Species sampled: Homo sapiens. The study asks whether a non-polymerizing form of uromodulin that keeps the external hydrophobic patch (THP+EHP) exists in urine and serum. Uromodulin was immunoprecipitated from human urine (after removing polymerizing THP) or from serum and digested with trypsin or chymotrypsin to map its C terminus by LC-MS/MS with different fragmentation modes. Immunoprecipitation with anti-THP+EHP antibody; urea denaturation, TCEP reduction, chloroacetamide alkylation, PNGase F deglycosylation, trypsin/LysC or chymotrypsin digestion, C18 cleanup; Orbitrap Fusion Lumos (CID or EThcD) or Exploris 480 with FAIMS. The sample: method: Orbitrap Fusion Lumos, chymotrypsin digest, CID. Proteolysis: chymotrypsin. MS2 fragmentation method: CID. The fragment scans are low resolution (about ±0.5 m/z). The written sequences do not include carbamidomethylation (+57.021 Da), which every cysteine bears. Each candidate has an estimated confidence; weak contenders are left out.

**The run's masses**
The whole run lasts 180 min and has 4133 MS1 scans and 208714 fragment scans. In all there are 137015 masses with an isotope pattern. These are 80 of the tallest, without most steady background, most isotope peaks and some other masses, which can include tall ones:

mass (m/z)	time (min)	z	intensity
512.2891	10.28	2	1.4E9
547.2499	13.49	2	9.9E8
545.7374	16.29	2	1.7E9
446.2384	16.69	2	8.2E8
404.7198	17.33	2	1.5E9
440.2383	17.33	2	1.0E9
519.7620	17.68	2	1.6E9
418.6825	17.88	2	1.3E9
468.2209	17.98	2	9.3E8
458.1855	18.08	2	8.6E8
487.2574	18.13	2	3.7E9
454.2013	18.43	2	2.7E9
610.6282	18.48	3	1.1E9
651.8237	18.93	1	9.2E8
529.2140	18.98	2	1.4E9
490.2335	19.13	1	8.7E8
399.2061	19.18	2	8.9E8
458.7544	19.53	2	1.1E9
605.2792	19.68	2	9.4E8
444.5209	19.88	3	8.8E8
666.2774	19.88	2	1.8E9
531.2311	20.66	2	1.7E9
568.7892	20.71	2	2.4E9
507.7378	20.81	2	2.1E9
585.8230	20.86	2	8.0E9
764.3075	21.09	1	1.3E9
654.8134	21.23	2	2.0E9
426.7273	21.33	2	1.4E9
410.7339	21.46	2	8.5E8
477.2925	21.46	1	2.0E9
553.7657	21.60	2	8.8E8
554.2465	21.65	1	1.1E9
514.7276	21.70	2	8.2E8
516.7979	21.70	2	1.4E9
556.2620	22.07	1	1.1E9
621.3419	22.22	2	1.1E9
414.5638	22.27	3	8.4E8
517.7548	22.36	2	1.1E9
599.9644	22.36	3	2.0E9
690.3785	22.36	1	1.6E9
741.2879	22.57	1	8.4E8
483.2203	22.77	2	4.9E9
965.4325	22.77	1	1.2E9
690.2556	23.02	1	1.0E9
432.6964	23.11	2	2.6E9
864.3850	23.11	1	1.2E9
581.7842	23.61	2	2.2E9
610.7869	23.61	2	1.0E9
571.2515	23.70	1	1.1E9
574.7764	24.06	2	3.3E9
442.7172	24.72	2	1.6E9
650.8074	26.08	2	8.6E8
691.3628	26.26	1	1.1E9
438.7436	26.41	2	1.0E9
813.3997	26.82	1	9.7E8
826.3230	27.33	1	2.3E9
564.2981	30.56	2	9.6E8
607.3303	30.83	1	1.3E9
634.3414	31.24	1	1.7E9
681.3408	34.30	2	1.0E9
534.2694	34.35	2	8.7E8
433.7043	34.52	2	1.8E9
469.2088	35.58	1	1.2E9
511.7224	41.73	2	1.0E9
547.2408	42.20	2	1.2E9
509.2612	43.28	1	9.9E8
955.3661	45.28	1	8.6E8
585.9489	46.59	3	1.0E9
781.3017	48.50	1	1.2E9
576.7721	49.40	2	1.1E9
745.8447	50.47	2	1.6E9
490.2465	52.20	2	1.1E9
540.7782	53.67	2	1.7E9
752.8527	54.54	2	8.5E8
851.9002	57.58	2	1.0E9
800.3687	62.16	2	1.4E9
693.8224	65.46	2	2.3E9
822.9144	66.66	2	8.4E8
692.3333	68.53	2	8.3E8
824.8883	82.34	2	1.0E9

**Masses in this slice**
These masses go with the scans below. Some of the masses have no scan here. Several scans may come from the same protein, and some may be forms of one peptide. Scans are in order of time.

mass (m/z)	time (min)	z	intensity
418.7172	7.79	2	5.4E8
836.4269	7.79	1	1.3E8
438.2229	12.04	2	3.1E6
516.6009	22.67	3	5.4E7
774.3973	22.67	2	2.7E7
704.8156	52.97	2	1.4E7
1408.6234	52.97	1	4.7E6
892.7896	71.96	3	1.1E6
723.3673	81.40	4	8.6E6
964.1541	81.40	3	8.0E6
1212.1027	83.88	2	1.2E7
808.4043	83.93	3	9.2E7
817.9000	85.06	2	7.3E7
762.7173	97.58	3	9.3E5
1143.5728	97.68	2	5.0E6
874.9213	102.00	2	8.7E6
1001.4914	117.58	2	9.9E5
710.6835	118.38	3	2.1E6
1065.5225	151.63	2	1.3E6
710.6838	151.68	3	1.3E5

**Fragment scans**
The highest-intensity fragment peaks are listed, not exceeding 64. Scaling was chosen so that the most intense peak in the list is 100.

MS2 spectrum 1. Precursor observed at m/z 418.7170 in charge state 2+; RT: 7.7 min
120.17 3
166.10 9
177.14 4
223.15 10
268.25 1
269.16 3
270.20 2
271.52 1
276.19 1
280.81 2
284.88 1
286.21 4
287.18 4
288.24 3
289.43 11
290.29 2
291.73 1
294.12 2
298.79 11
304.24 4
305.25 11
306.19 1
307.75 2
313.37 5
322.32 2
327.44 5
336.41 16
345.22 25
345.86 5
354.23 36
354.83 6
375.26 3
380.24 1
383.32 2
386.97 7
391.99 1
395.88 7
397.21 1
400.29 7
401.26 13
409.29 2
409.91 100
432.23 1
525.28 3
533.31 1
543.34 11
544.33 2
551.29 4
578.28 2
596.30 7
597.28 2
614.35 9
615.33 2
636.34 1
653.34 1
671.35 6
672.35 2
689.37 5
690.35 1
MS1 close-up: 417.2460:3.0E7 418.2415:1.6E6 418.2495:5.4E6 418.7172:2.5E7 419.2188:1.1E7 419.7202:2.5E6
Proposed peptides:
1. EREKAGF: strong, 95%
Protein: Inter-alpha-trypsin inhibitor heavy chain H4 (ITIH4, Q14624)
Fragment ions: 120.17 [immonium F] | 166.10 [y1] | 223.15 [y2] | 269.16 [b2-NH3] | 286.21 [b2] | 294.12 [y3] | 298.79 [b5-H2O++] | 336.41 [b6++] | 345.22 [y6-H2O++] | 354.23 [y6++] | 409.91 [prec-H2O++] | 525.28 [b4-H2O] | 543.34 [b4] | 544.33 [b4 13C] | 551.29 [y5] | 596.30 [b5-H2O] | 614.35 [b5] | 615.33 [b5 13C] | 671.35 [b6] | 672.35 [b6 13C] | 689.37 [y6-H2O]

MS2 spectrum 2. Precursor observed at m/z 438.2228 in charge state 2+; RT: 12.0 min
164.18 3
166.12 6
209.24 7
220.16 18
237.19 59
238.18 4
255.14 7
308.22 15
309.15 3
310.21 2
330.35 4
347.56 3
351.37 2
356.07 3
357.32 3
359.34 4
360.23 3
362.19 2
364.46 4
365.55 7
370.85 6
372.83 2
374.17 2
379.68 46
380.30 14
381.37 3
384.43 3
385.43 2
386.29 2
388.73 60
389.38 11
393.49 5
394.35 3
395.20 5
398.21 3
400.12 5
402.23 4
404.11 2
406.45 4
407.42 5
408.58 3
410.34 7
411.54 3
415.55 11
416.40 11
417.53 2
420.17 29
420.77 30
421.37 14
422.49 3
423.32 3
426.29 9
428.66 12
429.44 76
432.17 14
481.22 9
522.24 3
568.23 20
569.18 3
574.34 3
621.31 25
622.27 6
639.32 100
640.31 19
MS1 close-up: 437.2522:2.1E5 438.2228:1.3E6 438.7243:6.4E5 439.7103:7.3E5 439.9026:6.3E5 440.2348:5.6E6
Proposed peptides:
1. VHASPEHV: very strong, 99%
Protein: Inter-alpha-trypsin inhibitor heavy chain H4 (ITIH4, Q14624)
Fragment ions: 209.24 [a2] | 220.16 [b2-NH3] | 237.19 [b2] | 255.14 [y2] | 308.22 [b3] | 379.68 [b7++ or y7-H2O++] | 388.73 [y7++] | 395.20 [b4] | 429.44 [prec-H2O++] | 481.22 [y4] | 568.23 [y5] | 569.18 [y5 13C] | 621.31 [b6] | 622.27 [b6 13C] | 639.32 [y6] | 640.31 [y6 13C]

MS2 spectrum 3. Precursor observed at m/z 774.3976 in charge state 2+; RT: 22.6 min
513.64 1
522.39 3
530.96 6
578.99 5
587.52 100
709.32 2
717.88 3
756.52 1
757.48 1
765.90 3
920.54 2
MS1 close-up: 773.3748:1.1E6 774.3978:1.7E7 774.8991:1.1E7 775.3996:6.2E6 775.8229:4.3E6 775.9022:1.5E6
Proposed peptides:
1. CVDPRHRQGPVNL: strong, 85%
Protein: Inter-alpha-trypsin inhibitor heavy chain H4 (ITIH4, Q14624)
Fragment ions: 587.52 [y10++] | 920.54 [y8]

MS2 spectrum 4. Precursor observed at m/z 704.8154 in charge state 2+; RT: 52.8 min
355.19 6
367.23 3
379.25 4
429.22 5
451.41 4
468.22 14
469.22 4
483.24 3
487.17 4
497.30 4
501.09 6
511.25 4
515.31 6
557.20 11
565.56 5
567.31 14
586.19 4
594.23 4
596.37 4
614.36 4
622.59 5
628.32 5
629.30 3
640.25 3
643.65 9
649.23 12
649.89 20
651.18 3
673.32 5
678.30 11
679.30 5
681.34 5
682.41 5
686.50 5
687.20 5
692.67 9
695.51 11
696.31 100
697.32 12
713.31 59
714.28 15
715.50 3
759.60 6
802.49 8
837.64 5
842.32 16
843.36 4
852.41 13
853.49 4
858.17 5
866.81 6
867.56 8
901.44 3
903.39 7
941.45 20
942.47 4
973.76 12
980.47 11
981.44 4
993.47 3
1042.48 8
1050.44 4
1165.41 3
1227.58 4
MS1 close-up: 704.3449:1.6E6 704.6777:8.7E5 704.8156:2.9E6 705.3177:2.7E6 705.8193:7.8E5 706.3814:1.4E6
Proposed peptides:
1. SDPEQGVEVTGQY: very strong, 99%
Protein: Inter-alpha-trypsin inhibitor heavy chain H4 (ITIH4, Q14624)
Fragment ions: 367.23 [y3] | 429.22 [b4] | 468.22 [y4] | 469.22 [y4 13C] | 557.20 [b5] | 567.31 [y5] | 614.36 [b6] | 678.30 [y6-H2O] | 696.31 [y6] | 697.32 [y6 13C] | 713.31 [b7] | 714.28 [b7 13C] | 842.32 [b8] | 843.36 [b8 13C] | 852.41 [y8] | 853.49 [y8 13C] | 941.45 [b9] | 942.47 [b9 13C] | 980.47 [y9] | 981.44 [y9 13C] | 1042.48 [b10] | 1227.58 [b12]

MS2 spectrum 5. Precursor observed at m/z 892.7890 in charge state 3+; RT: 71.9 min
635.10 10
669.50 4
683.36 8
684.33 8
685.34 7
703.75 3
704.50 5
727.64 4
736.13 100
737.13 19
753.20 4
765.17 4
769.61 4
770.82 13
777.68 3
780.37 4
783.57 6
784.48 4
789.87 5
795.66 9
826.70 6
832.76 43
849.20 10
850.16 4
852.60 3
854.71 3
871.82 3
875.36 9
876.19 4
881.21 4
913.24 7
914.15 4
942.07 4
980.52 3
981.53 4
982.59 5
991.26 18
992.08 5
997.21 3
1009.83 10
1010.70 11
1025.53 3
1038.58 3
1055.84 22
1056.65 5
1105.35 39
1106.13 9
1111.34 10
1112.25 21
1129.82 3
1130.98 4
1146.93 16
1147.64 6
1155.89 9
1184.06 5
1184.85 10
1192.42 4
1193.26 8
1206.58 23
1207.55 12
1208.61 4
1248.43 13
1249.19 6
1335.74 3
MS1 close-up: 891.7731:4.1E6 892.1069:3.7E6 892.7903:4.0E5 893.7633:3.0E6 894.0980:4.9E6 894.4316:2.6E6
Proposed peptides:
1. PRHRQGPVNLLSDPEQGVEVTGQY: very strong, 99%
Protein: Inter-alpha-trypsin inhibitor heavy chain H4 (ITIH4, Q14624)
Fragment ions: 635.10 [b11++] | 736.13 [b13++] | 795.66 [y7] | 832.76 [b23+++] | 849.20 [b15++] | 852.60 [y8] | 913.24 [b16++] | 980.52 [y9] | 991.26 [b18++] | 1055.84 [b19++] | 1105.35 [b20++] | 1146.93 [b21-H2O++] | 1155.89 [b10 or b21++] | 1206.58 [y11] | 1207.55 [y11 13C] | 1248.43 [b23++]

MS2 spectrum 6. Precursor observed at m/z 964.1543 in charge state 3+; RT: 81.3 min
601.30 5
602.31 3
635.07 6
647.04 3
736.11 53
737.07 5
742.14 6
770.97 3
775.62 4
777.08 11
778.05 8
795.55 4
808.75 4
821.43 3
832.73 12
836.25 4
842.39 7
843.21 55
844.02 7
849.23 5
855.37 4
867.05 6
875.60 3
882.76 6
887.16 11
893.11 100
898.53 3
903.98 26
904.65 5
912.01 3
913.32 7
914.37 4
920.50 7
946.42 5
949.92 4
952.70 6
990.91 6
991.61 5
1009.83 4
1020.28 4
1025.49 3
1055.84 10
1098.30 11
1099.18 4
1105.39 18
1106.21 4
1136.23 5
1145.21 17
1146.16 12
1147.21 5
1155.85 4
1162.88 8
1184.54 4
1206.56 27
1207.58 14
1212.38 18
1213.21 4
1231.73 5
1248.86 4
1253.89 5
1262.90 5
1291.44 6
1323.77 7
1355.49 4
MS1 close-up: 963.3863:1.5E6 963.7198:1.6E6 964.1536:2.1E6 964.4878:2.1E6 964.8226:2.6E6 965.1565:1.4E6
Relative to scan 5, this peptide measures about 214.10 Da heavier. Shared peaks include scan 5's y11. Moved by the same mass, divided by the ion's charge: that scan's b13++ to 843.21 (b15++ here), b18++ to 1098.30 (b20++ here), b19++ to 1162.88 (b21++ here), b23+++ to 903.98 (b25+++ here).
Proposed peptides:
1. VDPRHRQGPVNLLSDPEQGVEVTGQY: strong, 90%
Protein: Inter-alpha-trypsin inhibitor heavy chain H4 (ITIH4, Q14624)
Fragment ions: 843.21 [b15++] | 893.11 [y24+++] | 903.98 [b25+++] | 946.42 [b8] | 1025.49 [b9-H2O] | 1098.30 [b20++] | 1162.88 [b21++] | 1206.56 [y11] | 1207.58 [y11 13C] | 1212.38 [y22++ or b22++]

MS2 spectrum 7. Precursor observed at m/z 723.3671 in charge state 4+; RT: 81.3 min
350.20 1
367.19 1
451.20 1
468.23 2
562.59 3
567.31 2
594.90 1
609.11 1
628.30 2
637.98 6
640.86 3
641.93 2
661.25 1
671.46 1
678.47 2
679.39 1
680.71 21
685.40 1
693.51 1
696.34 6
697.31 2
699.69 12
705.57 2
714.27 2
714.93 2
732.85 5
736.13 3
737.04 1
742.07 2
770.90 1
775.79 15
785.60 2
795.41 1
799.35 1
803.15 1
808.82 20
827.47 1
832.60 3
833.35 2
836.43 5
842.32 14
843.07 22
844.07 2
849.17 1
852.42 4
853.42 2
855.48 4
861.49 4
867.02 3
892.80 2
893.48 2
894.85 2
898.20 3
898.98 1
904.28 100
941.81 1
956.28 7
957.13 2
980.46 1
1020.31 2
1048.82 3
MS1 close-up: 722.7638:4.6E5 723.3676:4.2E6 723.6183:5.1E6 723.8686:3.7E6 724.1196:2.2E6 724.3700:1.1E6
Compared with scan 5, this peptide measures about 214.09 Da heavier. Shared peaks include that scan's y8. Moved by the same mass, divided by the ion's charge: scan 5's b13++ to 843.07 (b15++ here), b15++ to 956.28 (b17++ here), b23+++ to 904.28 (b25+++ here).
Proposed peptides:
1. VDPRHRQGPVNLLSDPEQGVEVTGQY: very strong, 99%
Protein: Inter-alpha-trypsin inhibitor heavy chain H4 (ITIH4, Q14624)
Fragment ions: 567.31 [y5] | 678.47 [y6-H2O] | 679.39 [y6-H2O 13C] | 680.71 [b18+++] | 696.34 [y6] | 697.31 [y6 13C] | 699.69 [b19+++] | 775.79 [b21+++] | 808.82 [b22+++ or y22+++] | 842.32 [b23+++] | 843.07 [b15++] | 852.42 [y8] | 853.42 [y8 13C] | 904.28 [b25+++] | 956.28 [b17++] | 1048.82 [b19++]

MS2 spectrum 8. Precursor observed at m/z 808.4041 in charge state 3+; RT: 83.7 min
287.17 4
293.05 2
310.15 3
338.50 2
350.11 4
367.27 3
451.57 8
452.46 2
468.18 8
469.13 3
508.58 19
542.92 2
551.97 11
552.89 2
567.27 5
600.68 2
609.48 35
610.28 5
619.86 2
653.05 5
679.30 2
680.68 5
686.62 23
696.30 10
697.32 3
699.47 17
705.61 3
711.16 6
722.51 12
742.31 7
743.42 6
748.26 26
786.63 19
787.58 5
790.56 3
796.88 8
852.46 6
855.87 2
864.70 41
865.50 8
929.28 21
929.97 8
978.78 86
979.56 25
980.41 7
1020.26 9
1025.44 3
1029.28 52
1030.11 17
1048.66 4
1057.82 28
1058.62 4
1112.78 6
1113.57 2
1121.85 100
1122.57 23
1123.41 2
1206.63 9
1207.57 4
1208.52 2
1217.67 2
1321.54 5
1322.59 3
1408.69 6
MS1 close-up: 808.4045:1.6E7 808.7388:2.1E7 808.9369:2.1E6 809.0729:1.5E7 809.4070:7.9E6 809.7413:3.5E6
Against scan 5, this peptide measures about 253.15 Da lighter. The peaks in common include scan 5's y8 and y11. Moved by the same mass, divided by the ion's charge: that scan's b11++ to 508.58 (b9++ here), b13++ to 609.48 (b11++ here), b15++ to 722.51 (b13++ here), b16++ to 786.63 (b14++ here), b18++ to 864.70 (b16++ here).
Proposed peptides:
1. HRQGPVNLLSDPEQGVEVTGQY: very strong, 99%
Protein: Inter-alpha-trypsin inhibitor heavy chain H4 (ITIH4, Q14624)
Fragment ions: 293.05 [y2-NH3] | 310.15 [y2] | 350.11 [y3-NH3] | 367.27 [y3] | 451.57 [b8++] | 468.18 [y4] | 469.13 [y4 13C] | 508.58 [b9++] | 551.97 [b10++] | 567.27 [y5] | 609.48 [b11++] | 686.62 [b19+++] | 696.30 [y6] | 697.32 [y6 13C] | 722.51 [b13++] | 748.26 [b21+++] | 786.63 [b14++] | 852.46 [y8] | 864.70 [b16++] | 929.28 [b17++] | 978.78 [b18++] | 1020.26 [b19-H2O++] | 1029.28 [b19++] | 1048.66 [b20-H2O++] | 1057.82 [b20++] | 1121.85 [b21++] | 1206.63 [y11] | 1207.57 [y11 13C] | 1217.67 [b11] | 1321.54 [y12] | 1322.59 [y12 13C] | 1408.69 [y13]

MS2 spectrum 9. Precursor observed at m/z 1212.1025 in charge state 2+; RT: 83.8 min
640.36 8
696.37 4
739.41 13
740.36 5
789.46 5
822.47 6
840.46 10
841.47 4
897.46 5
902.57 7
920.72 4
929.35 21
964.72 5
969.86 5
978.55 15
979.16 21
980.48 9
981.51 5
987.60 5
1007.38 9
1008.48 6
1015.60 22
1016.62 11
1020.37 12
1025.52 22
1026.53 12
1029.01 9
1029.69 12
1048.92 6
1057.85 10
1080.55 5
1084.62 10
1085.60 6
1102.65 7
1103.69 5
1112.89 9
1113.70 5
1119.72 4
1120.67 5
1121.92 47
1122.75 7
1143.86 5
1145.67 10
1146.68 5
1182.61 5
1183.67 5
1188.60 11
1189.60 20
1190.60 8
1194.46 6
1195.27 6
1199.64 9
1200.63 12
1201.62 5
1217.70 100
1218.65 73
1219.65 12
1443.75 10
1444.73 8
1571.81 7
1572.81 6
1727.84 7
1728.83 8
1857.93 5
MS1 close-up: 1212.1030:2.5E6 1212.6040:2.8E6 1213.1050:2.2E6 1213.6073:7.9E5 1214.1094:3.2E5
The same neutral mass as scan 8, in a different charge state and at about the same time. Shared peaks include scan 8's b11, b18++, b19++, b20++, b21++ and y6.
Proposed peptides:
1. HRQGPVNLLSDPEQGVEVTGQY: very strong, 99%
Protein: Inter-alpha-trypsin inhibitor heavy chain H4 (ITIH4, Q14624)
Fragment ions: 696.37 [y6] | 789.46 [b7] | 902.57 [b8] | 978.55 [b18++] | 980.48 [y9] | 981.51 [y9 13C] | 987.60 [a9] | 1015.60 [b9] | 1016.62 [b9 13C] | 1029.01 [b19++] | 1057.85 [b20++] | 1084.62 [b10-H2O] | 1102.65 [b10] | 1103.69 [b10 13C] | 1121.92 [b21++] | 1143.86 [y21++] | 1188.60 [y11-H2O] | 1189.60 [y11-NH3 or a11] | 1199.64 [b11-H2O] | 1200.63 [b11-NH3] | 1201.62 [b11-NH3 13C] | 1217.70 [b11] | 1218.65 [b11 13C] | 1443.75 [b13] | 1444.73 [b13 13C] | 1571.81 [b14] | 1572.81 [b14 13C] | 1727.84 [b16] | 1728.83 [b16 13C]

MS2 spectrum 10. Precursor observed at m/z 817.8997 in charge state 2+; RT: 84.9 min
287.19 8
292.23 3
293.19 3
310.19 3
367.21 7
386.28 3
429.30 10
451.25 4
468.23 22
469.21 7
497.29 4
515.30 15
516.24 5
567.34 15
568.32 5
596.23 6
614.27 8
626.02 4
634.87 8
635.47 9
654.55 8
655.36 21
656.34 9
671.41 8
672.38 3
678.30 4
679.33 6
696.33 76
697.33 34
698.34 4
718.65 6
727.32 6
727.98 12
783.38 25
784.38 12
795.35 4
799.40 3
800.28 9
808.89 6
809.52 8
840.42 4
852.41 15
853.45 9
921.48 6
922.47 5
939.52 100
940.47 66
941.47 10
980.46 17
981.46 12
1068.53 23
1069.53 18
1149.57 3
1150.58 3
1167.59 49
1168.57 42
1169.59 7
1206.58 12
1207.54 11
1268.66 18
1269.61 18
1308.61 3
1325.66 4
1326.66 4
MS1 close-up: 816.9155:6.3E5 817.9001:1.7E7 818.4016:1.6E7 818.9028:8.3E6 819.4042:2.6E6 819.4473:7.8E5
Relative to scan 4, the neutral mass is about 226.17 Da heavier. The peaks in common include that scan's y3, y4, y5, y6, y8 and y9. Moved by the same mass: that scan's b4 to 655.36 (b6 here), b5 to 783.38 (b7 here), b6 to 840.42 (b8 here), b7 to 939.52 (b9 here), b8 to 1068.53 (b10 here).
Proposed peptides:
1. LLSDPEQGVEVTGQY: very strong, 99%
Protein: Inter-alpha-trypsin inhibitor heavy chain H4 (ITIH4, Q14624)
Fragment ions: 292.23 [y2-H2O] | 293.19 [y2-NH3] | 310.19 [y2] | 367.21 [y3] | 429.30 [b4] | 451.25 [y4-NH3] | 468.23 [y4] | 469.21 [y4 13C] | 567.34 [y5] | 568.32 [y5 13C] | 655.36 [b6] | 656.34 [b6 13C] | 678.30 [y6-H2O] | 679.33 [y6-NH3] | 696.33 [y6] | 697.33 [y6 13C] | 783.38 [b7] | 784.38 [b7 13C] | 795.35 [y7] | 808.89 [prec-H2O++] | 840.42 [b8] | 852.41 [y8] | 853.45 [y8 13C] | 921.48 [b9-H2O] | 939.52 [b9] | 940.47 [b9 13C] | 980.46 [y9] | 981.46 [y9 13C] | 1068.53 [b10] | 1069.53 [b10 13C] | 1149.57 [b11-H2O] | 1150.58 [b11-NH3] | 1167.59 [b11] | 1168.57 [b11 13C] | 1206.58 [y11] | 1207.54 [y11 13C] | 1268.66 [b12] | 1308.61 [b13-NH3] | 1325.66 [b13]

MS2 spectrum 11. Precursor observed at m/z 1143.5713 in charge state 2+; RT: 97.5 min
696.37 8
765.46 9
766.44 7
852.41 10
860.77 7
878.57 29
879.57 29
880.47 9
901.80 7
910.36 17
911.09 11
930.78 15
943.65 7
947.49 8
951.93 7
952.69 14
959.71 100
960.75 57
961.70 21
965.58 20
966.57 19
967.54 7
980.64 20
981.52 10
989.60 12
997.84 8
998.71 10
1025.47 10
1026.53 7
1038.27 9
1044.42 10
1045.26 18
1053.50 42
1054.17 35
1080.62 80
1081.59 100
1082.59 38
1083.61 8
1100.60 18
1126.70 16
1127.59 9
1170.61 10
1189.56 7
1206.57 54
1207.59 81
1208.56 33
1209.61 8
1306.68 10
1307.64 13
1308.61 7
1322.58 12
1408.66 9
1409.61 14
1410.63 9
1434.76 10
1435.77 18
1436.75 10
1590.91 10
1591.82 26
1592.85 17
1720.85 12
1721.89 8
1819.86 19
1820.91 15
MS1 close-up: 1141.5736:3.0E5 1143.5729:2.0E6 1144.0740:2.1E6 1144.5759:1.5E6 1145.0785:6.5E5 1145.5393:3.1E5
Against scan 9, this peptide measures about 137.06 Da lighter. Recurring here: that scan's y6 and y9. Moved by the same mass: scan 9's b8 to 765.46 (b7 here), b9 to 878.57 (b8 here), b10 to 965.58 (b9 here), b11 to 1080.62 (b10 here), b13 to 1306.68 (b12 here).
Proposed peptides:
1. RQGPVNLLSDPEQGVEVTGQY: very strong, 99%
Protein: Inter-alpha-trypsin inhibitor heavy chain H4 (ITIH4, Q14624)
Fragment ions: 696.37 [y6] | 765.46 [b7] | 852.41 [y8] | 878.57 [b8] | 947.49 [b9-H2O] | 965.58 [b9] | 980.64 [y9] | 981.52 [y9 13C] | 1080.62 [b10] | 1189.56 [y11-NH3] | 1206.57 [y11] | 1306.68 [b12] | 1408.66 [y13] | 1434.76 [b13] | 1590.91 [b15]

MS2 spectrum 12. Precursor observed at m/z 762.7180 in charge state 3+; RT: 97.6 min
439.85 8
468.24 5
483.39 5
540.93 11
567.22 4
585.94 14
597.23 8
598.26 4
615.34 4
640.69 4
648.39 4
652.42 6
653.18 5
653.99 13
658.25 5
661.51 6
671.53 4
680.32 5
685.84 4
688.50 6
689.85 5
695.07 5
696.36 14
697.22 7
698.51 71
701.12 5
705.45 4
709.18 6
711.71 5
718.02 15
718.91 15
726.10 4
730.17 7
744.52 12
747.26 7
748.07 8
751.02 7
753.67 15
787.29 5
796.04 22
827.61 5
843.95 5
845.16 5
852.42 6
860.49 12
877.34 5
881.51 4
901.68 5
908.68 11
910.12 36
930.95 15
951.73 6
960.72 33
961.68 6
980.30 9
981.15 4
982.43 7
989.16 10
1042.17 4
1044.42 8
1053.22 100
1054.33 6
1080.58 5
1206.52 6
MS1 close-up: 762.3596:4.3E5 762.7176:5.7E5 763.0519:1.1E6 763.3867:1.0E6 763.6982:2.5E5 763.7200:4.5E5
The same neutral mass as scan 11, in a different charge state and at about the same time. Shared peaks include that scan's b10, y6, y8 and y11.
Proposed peptides:
1. RQGPVNLLSDPEQGVEVTGQY: very strong, 99%
Protein: Inter-alpha-trypsin inhibitor heavy chain H4 (ITIH4, Q14624)
Fragment ions: 468.24 [y4] | 540.93 [b10++] | 567.22 [y5] | 652.42 [b6] | 653.99 [b12++] | 696.36 [y6] | 697.22 [y6 13C] | 718.02 [b13++] | 796.04 [b15++] | 852.42 [y8] | 860.49 [b16++ or b8-H2O] | 910.12 [b17++] | 960.72 [b18++] | 980.30 [y9 or b19-H2O++] | 989.16 [b19++] | 1044.42 [b20-H2O++ or b20-NH3++] | 1053.22 [b20++] | 1080.58 [b10] | 1206.52 [y11]

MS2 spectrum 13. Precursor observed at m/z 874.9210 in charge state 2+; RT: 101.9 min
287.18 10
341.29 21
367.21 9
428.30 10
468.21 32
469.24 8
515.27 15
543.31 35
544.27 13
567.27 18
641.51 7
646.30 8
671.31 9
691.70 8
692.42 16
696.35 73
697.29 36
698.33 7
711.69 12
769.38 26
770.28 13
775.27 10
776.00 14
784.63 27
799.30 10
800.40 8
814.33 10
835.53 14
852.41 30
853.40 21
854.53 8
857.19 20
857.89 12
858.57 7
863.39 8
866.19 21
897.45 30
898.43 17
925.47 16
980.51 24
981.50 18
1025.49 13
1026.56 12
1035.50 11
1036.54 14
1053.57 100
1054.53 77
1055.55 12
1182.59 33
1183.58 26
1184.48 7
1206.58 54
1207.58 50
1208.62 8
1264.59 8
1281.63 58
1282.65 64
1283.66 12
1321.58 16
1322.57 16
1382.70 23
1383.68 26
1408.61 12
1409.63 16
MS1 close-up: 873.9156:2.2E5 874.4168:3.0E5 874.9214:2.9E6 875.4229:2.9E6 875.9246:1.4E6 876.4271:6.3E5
Relative to scan 10, this peptide measures about 114.04 Da heavier. Recurring here: that scan's y3, y4, y5, y6, y8, y9 and y11. Shifted by that mass: scan 10's b4 to 543.31 (b5 here), b6 to 769.38 (b7 here), b7 to 897.45 (b8 here), b9 to 1053.57 (b10 here), b10 to 1182.59 (b11 here).
Proposed peptides:
1. NLLSDPEQGVEVTGQY: very strong, 99%
Protein: Inter-alpha-trypsin inhibitor heavy chain H4 (ITIH4, Q14624)
Fragment ions: 341.29 [b3] | 367.21 [y3] | 428.30 [b4] | 468.21 [y4] | 469.24 [y4 13C] | 515.27 [a5] | 543.31 [b5] | 544.27 [b5 13C] | 567.27 [y5] | 696.35 [y6] | 697.29 [y6 13C] | 769.38 [b7] | 770.28 [b7 13C] | 852.41 [y8] | 853.40 [y8 13C] | 866.19 [prec-H2O++] | 897.45 [b8] | 898.43 [b8 13C] | 980.51 [y9] | 981.50 [y9 13C] | 1035.50 [b10-H2O] | 1036.54 [b10-NH3] | 1053.57 [b10] | 1054.53 [b10 13C] | 1182.59 [b11] | 1183.58 [b11 13C] | 1206.58 [y11] | 1207.58 [y11 13C] | 1264.59 [b12-NH3] | 1281.63 [b12] | 1321.58 [y12] | 1322.57 [y12 13C] | 1382.70 [b13] | 1408.61 [y13]

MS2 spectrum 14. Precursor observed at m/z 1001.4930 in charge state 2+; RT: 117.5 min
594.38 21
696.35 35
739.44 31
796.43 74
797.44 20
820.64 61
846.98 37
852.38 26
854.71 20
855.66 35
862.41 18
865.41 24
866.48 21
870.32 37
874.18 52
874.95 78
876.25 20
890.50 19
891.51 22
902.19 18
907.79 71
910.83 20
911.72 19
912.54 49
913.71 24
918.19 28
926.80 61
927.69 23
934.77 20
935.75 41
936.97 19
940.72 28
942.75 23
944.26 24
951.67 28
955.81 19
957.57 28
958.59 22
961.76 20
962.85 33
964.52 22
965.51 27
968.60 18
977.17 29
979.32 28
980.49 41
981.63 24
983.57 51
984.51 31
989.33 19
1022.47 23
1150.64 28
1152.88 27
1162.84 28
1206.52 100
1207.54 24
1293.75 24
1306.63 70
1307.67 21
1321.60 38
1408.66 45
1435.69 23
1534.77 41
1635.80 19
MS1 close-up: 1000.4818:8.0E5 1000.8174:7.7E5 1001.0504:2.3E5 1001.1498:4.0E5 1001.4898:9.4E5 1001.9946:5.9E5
Against scan 13, this peptide measures about 253.14 Da heavier. Shared peaks include scan 13's y6, y8, y9, y11, y12 and y13. Moved by the same mass: scan 13's b3 to 594.38 (b6 here), b5 to 796.43 (b8 here), b7 to 1022.47 (b10 here), b8 to 1150.64 (b11 here), b10 to 1306.63 (b13 here).
Proposed peptides:
1. GPVNLLSDPEQGVEVTGQY: very strong, 99%
Protein: Inter-alpha-trypsin inhibitor heavy chain H4 (ITIH4, Q14624)
Fragment ions: 594.38 [b6] | 696.35 [y6] | 796.43 [b8] | 797.44 [b8 13C] | 852.38 [y8] | 980.49 [y9] | 981.63 [y9 13C] | 1022.47 [b10] | 1150.64 [b11] | 1206.52 [y11] | 1306.63 [b13] | 1307.67 [b13 13C] | 1321.60 [y12] | 1408.66 [y13] | 1435.69 [b14] | 1534.77 [b15] | 1635.80 [b16]

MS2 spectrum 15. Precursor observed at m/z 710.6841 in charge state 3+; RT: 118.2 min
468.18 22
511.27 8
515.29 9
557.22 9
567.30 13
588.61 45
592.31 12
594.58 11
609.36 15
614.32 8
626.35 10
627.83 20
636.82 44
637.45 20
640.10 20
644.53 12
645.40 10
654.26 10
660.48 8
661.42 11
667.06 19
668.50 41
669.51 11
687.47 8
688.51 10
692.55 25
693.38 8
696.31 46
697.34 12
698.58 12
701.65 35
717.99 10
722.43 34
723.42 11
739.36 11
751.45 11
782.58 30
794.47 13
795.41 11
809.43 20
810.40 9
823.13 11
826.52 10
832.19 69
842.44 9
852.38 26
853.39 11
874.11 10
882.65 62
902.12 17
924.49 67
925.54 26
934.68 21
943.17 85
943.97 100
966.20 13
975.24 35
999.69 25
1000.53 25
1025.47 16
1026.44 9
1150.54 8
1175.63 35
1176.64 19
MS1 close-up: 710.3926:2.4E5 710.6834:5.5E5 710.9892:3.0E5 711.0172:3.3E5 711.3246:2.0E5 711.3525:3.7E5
Relative to scan 14, the neutral mass is about 128.06 Da heavier. The peaks in common include scan 14's y6 and y8. Shifted by that mass: scan 14's b6 to 722.43 (b7 here), b8 to 924.49 (b9 here), b10 to 1150.54 (b11 here).
Proposed peptides:
1. QGPVNLLSDPEQGVEVTGQY: strong, 90%
Protein: Inter-alpha-trypsin inhibitor heavy chain H4 (ITIH4, Q14624)
Fragment ions: 468.18 [y4] | 511.27 [b10++] | 567.30 [y5] | 592.31 [b6-NH3] | 609.36 [b6] | 640.10 [b12++] | 668.50 [b13++] | 696.31 [y6] | 697.34 [y6 13C] | 717.99 [b14++] | 722.43 [b7] | 723.42 [b7 13C] | 782.58 [b15++] | 795.41 [y7] | 809.43 [b8] | 810.40 [b8 13C] | 832.19 [b16++] | 852.38 [y8] | 853.39 [y8 13C] | 882.65 [b17++] | 902.12 [b18-H2O++] | 924.49 [b9] | 925.54 [b9 13C] | 975.24 [b19++] | 1150.54 [b11]

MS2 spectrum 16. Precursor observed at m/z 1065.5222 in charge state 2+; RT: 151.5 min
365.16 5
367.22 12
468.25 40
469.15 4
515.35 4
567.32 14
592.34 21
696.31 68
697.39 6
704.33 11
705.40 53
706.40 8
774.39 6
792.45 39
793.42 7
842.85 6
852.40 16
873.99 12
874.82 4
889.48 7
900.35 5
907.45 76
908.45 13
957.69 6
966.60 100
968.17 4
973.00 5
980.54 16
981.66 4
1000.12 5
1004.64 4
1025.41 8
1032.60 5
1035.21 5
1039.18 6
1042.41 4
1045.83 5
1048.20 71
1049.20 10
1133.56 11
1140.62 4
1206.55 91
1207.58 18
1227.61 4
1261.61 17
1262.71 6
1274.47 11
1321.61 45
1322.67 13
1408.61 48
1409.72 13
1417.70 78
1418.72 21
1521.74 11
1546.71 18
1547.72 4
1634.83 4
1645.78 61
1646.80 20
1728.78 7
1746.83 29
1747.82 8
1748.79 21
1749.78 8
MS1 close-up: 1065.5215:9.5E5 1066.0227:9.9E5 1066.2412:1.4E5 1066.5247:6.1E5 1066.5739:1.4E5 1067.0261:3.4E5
Same neutral mass as scan 15, at another charge, but 33 min later. Shared peaks include scan 15's y4, y5, y6 and y8.
Proposed peptides:
1. QGPVNLLSDPEQGVEVTGQY: very strong, 99%
Protein: Inter-alpha-trypsin inhibitor heavy chain H4 (ITIH4, Q14624)
Fragment ions: 365.16 [b4-NH3] | 367.22 [y3] | 468.25 [y4] | 469.15 [y4 13C] | 567.32 [y5] | 592.34 [b6-NH3] | 696.31 [y6] | 697.39 [y6 13C] | 704.33 [b7-H2O] | 705.40 [b7-NH3] | 706.40 [b7-NH3 13C] | 792.45 [b8-NH3] | 793.42 [b8-NH3 13C] | 852.40 [y8] | 907.45 [b9-NH3] | 908.45 [b9-NH3 13C] | 980.54 [y9] | 981.66 [y9 13C] | 1004.64 [b10-NH3] | 1133.56 [b11-NH3] | 1206.55 [y11] | 1207.58 [y11 13C] | 1261.61 [b12-NH3] | 1262.71 [b12-NH3 13C] | 1321.61 [y12] | 1322.67 [y12 13C] | 1408.61 [y13] | 1409.72 [y13 13C] | 1417.70 [b14-NH3] | 1418.72 [b14-NH3 13C] | 1521.74 [y14] | 1546.71 [b15-NH3] | 1547.72 [b15-NH3 13C] | 1645.78 [b16-NH3] | 1646.80 [b16-NH3 13C] | 1746.83 [b17-NH3] | 1747.82 [b17-NH3 13C] | 1748.79 [y16] | 1749.78 [y16 13C]

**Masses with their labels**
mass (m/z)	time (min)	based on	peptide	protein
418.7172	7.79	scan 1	EREKAGF	ITIH4
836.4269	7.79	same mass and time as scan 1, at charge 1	EREKAGF	ITIH4
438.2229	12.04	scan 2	VHASPEHV	ITIH4
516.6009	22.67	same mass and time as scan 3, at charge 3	CVDPRHRQGPVNL	ITIH4
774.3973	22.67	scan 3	CVDPRHRQGPVNL	ITIH4
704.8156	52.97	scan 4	SDPEQGVEVTGQY	ITIH4
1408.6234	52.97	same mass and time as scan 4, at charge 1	SDPEQGVEVTGQY	ITIH4
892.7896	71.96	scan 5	PRHRQGPVNLLSDPEQGVEVTGQY	ITIH4
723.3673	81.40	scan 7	VDPRHRQGPVNLLSDPEQGVEVTGQY	ITIH4
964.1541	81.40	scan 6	VDPRHRQGPVNLLSDPEQGVEVTGQY	ITIH4
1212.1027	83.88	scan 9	HRQGPVNLLSDPEQGVEVTGQY	ITIH4
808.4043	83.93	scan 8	HRQGPVNLLSDPEQGVEVTGQY	ITIH4
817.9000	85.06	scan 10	LLSDPEQGVEVTGQY	ITIH4
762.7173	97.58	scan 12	RQGPVNLLSDPEQGVEVTGQY	ITIH4
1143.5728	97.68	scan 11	RQGPVNLLSDPEQGVEVTGQY	ITIH4
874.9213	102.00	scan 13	NLLSDPEQGVEVTGQY	ITIH4
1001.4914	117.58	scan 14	GPVNLLSDPEQGVEVTGQY	ITIH4
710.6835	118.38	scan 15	QGPVNLLSDPEQGVEVTGQY	ITIH4
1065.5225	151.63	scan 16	QGPVNLLSDPEQGVEVTGQY	ITIH4
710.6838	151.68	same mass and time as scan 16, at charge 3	QGPVNLLSDPEQGVEVTGQY	ITIH4

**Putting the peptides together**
- Scans 1, 2, 3, 4, 5, 6, 7, 8, 9, 10, 11, 12, 13, 14, 15 and 16: 12 peptides of Inter-alpha-trypsin inhibitor heavy chain H4 (ITIH4, Q14624). These scans cover residues 747-780 and 794-801 of its 930 residues.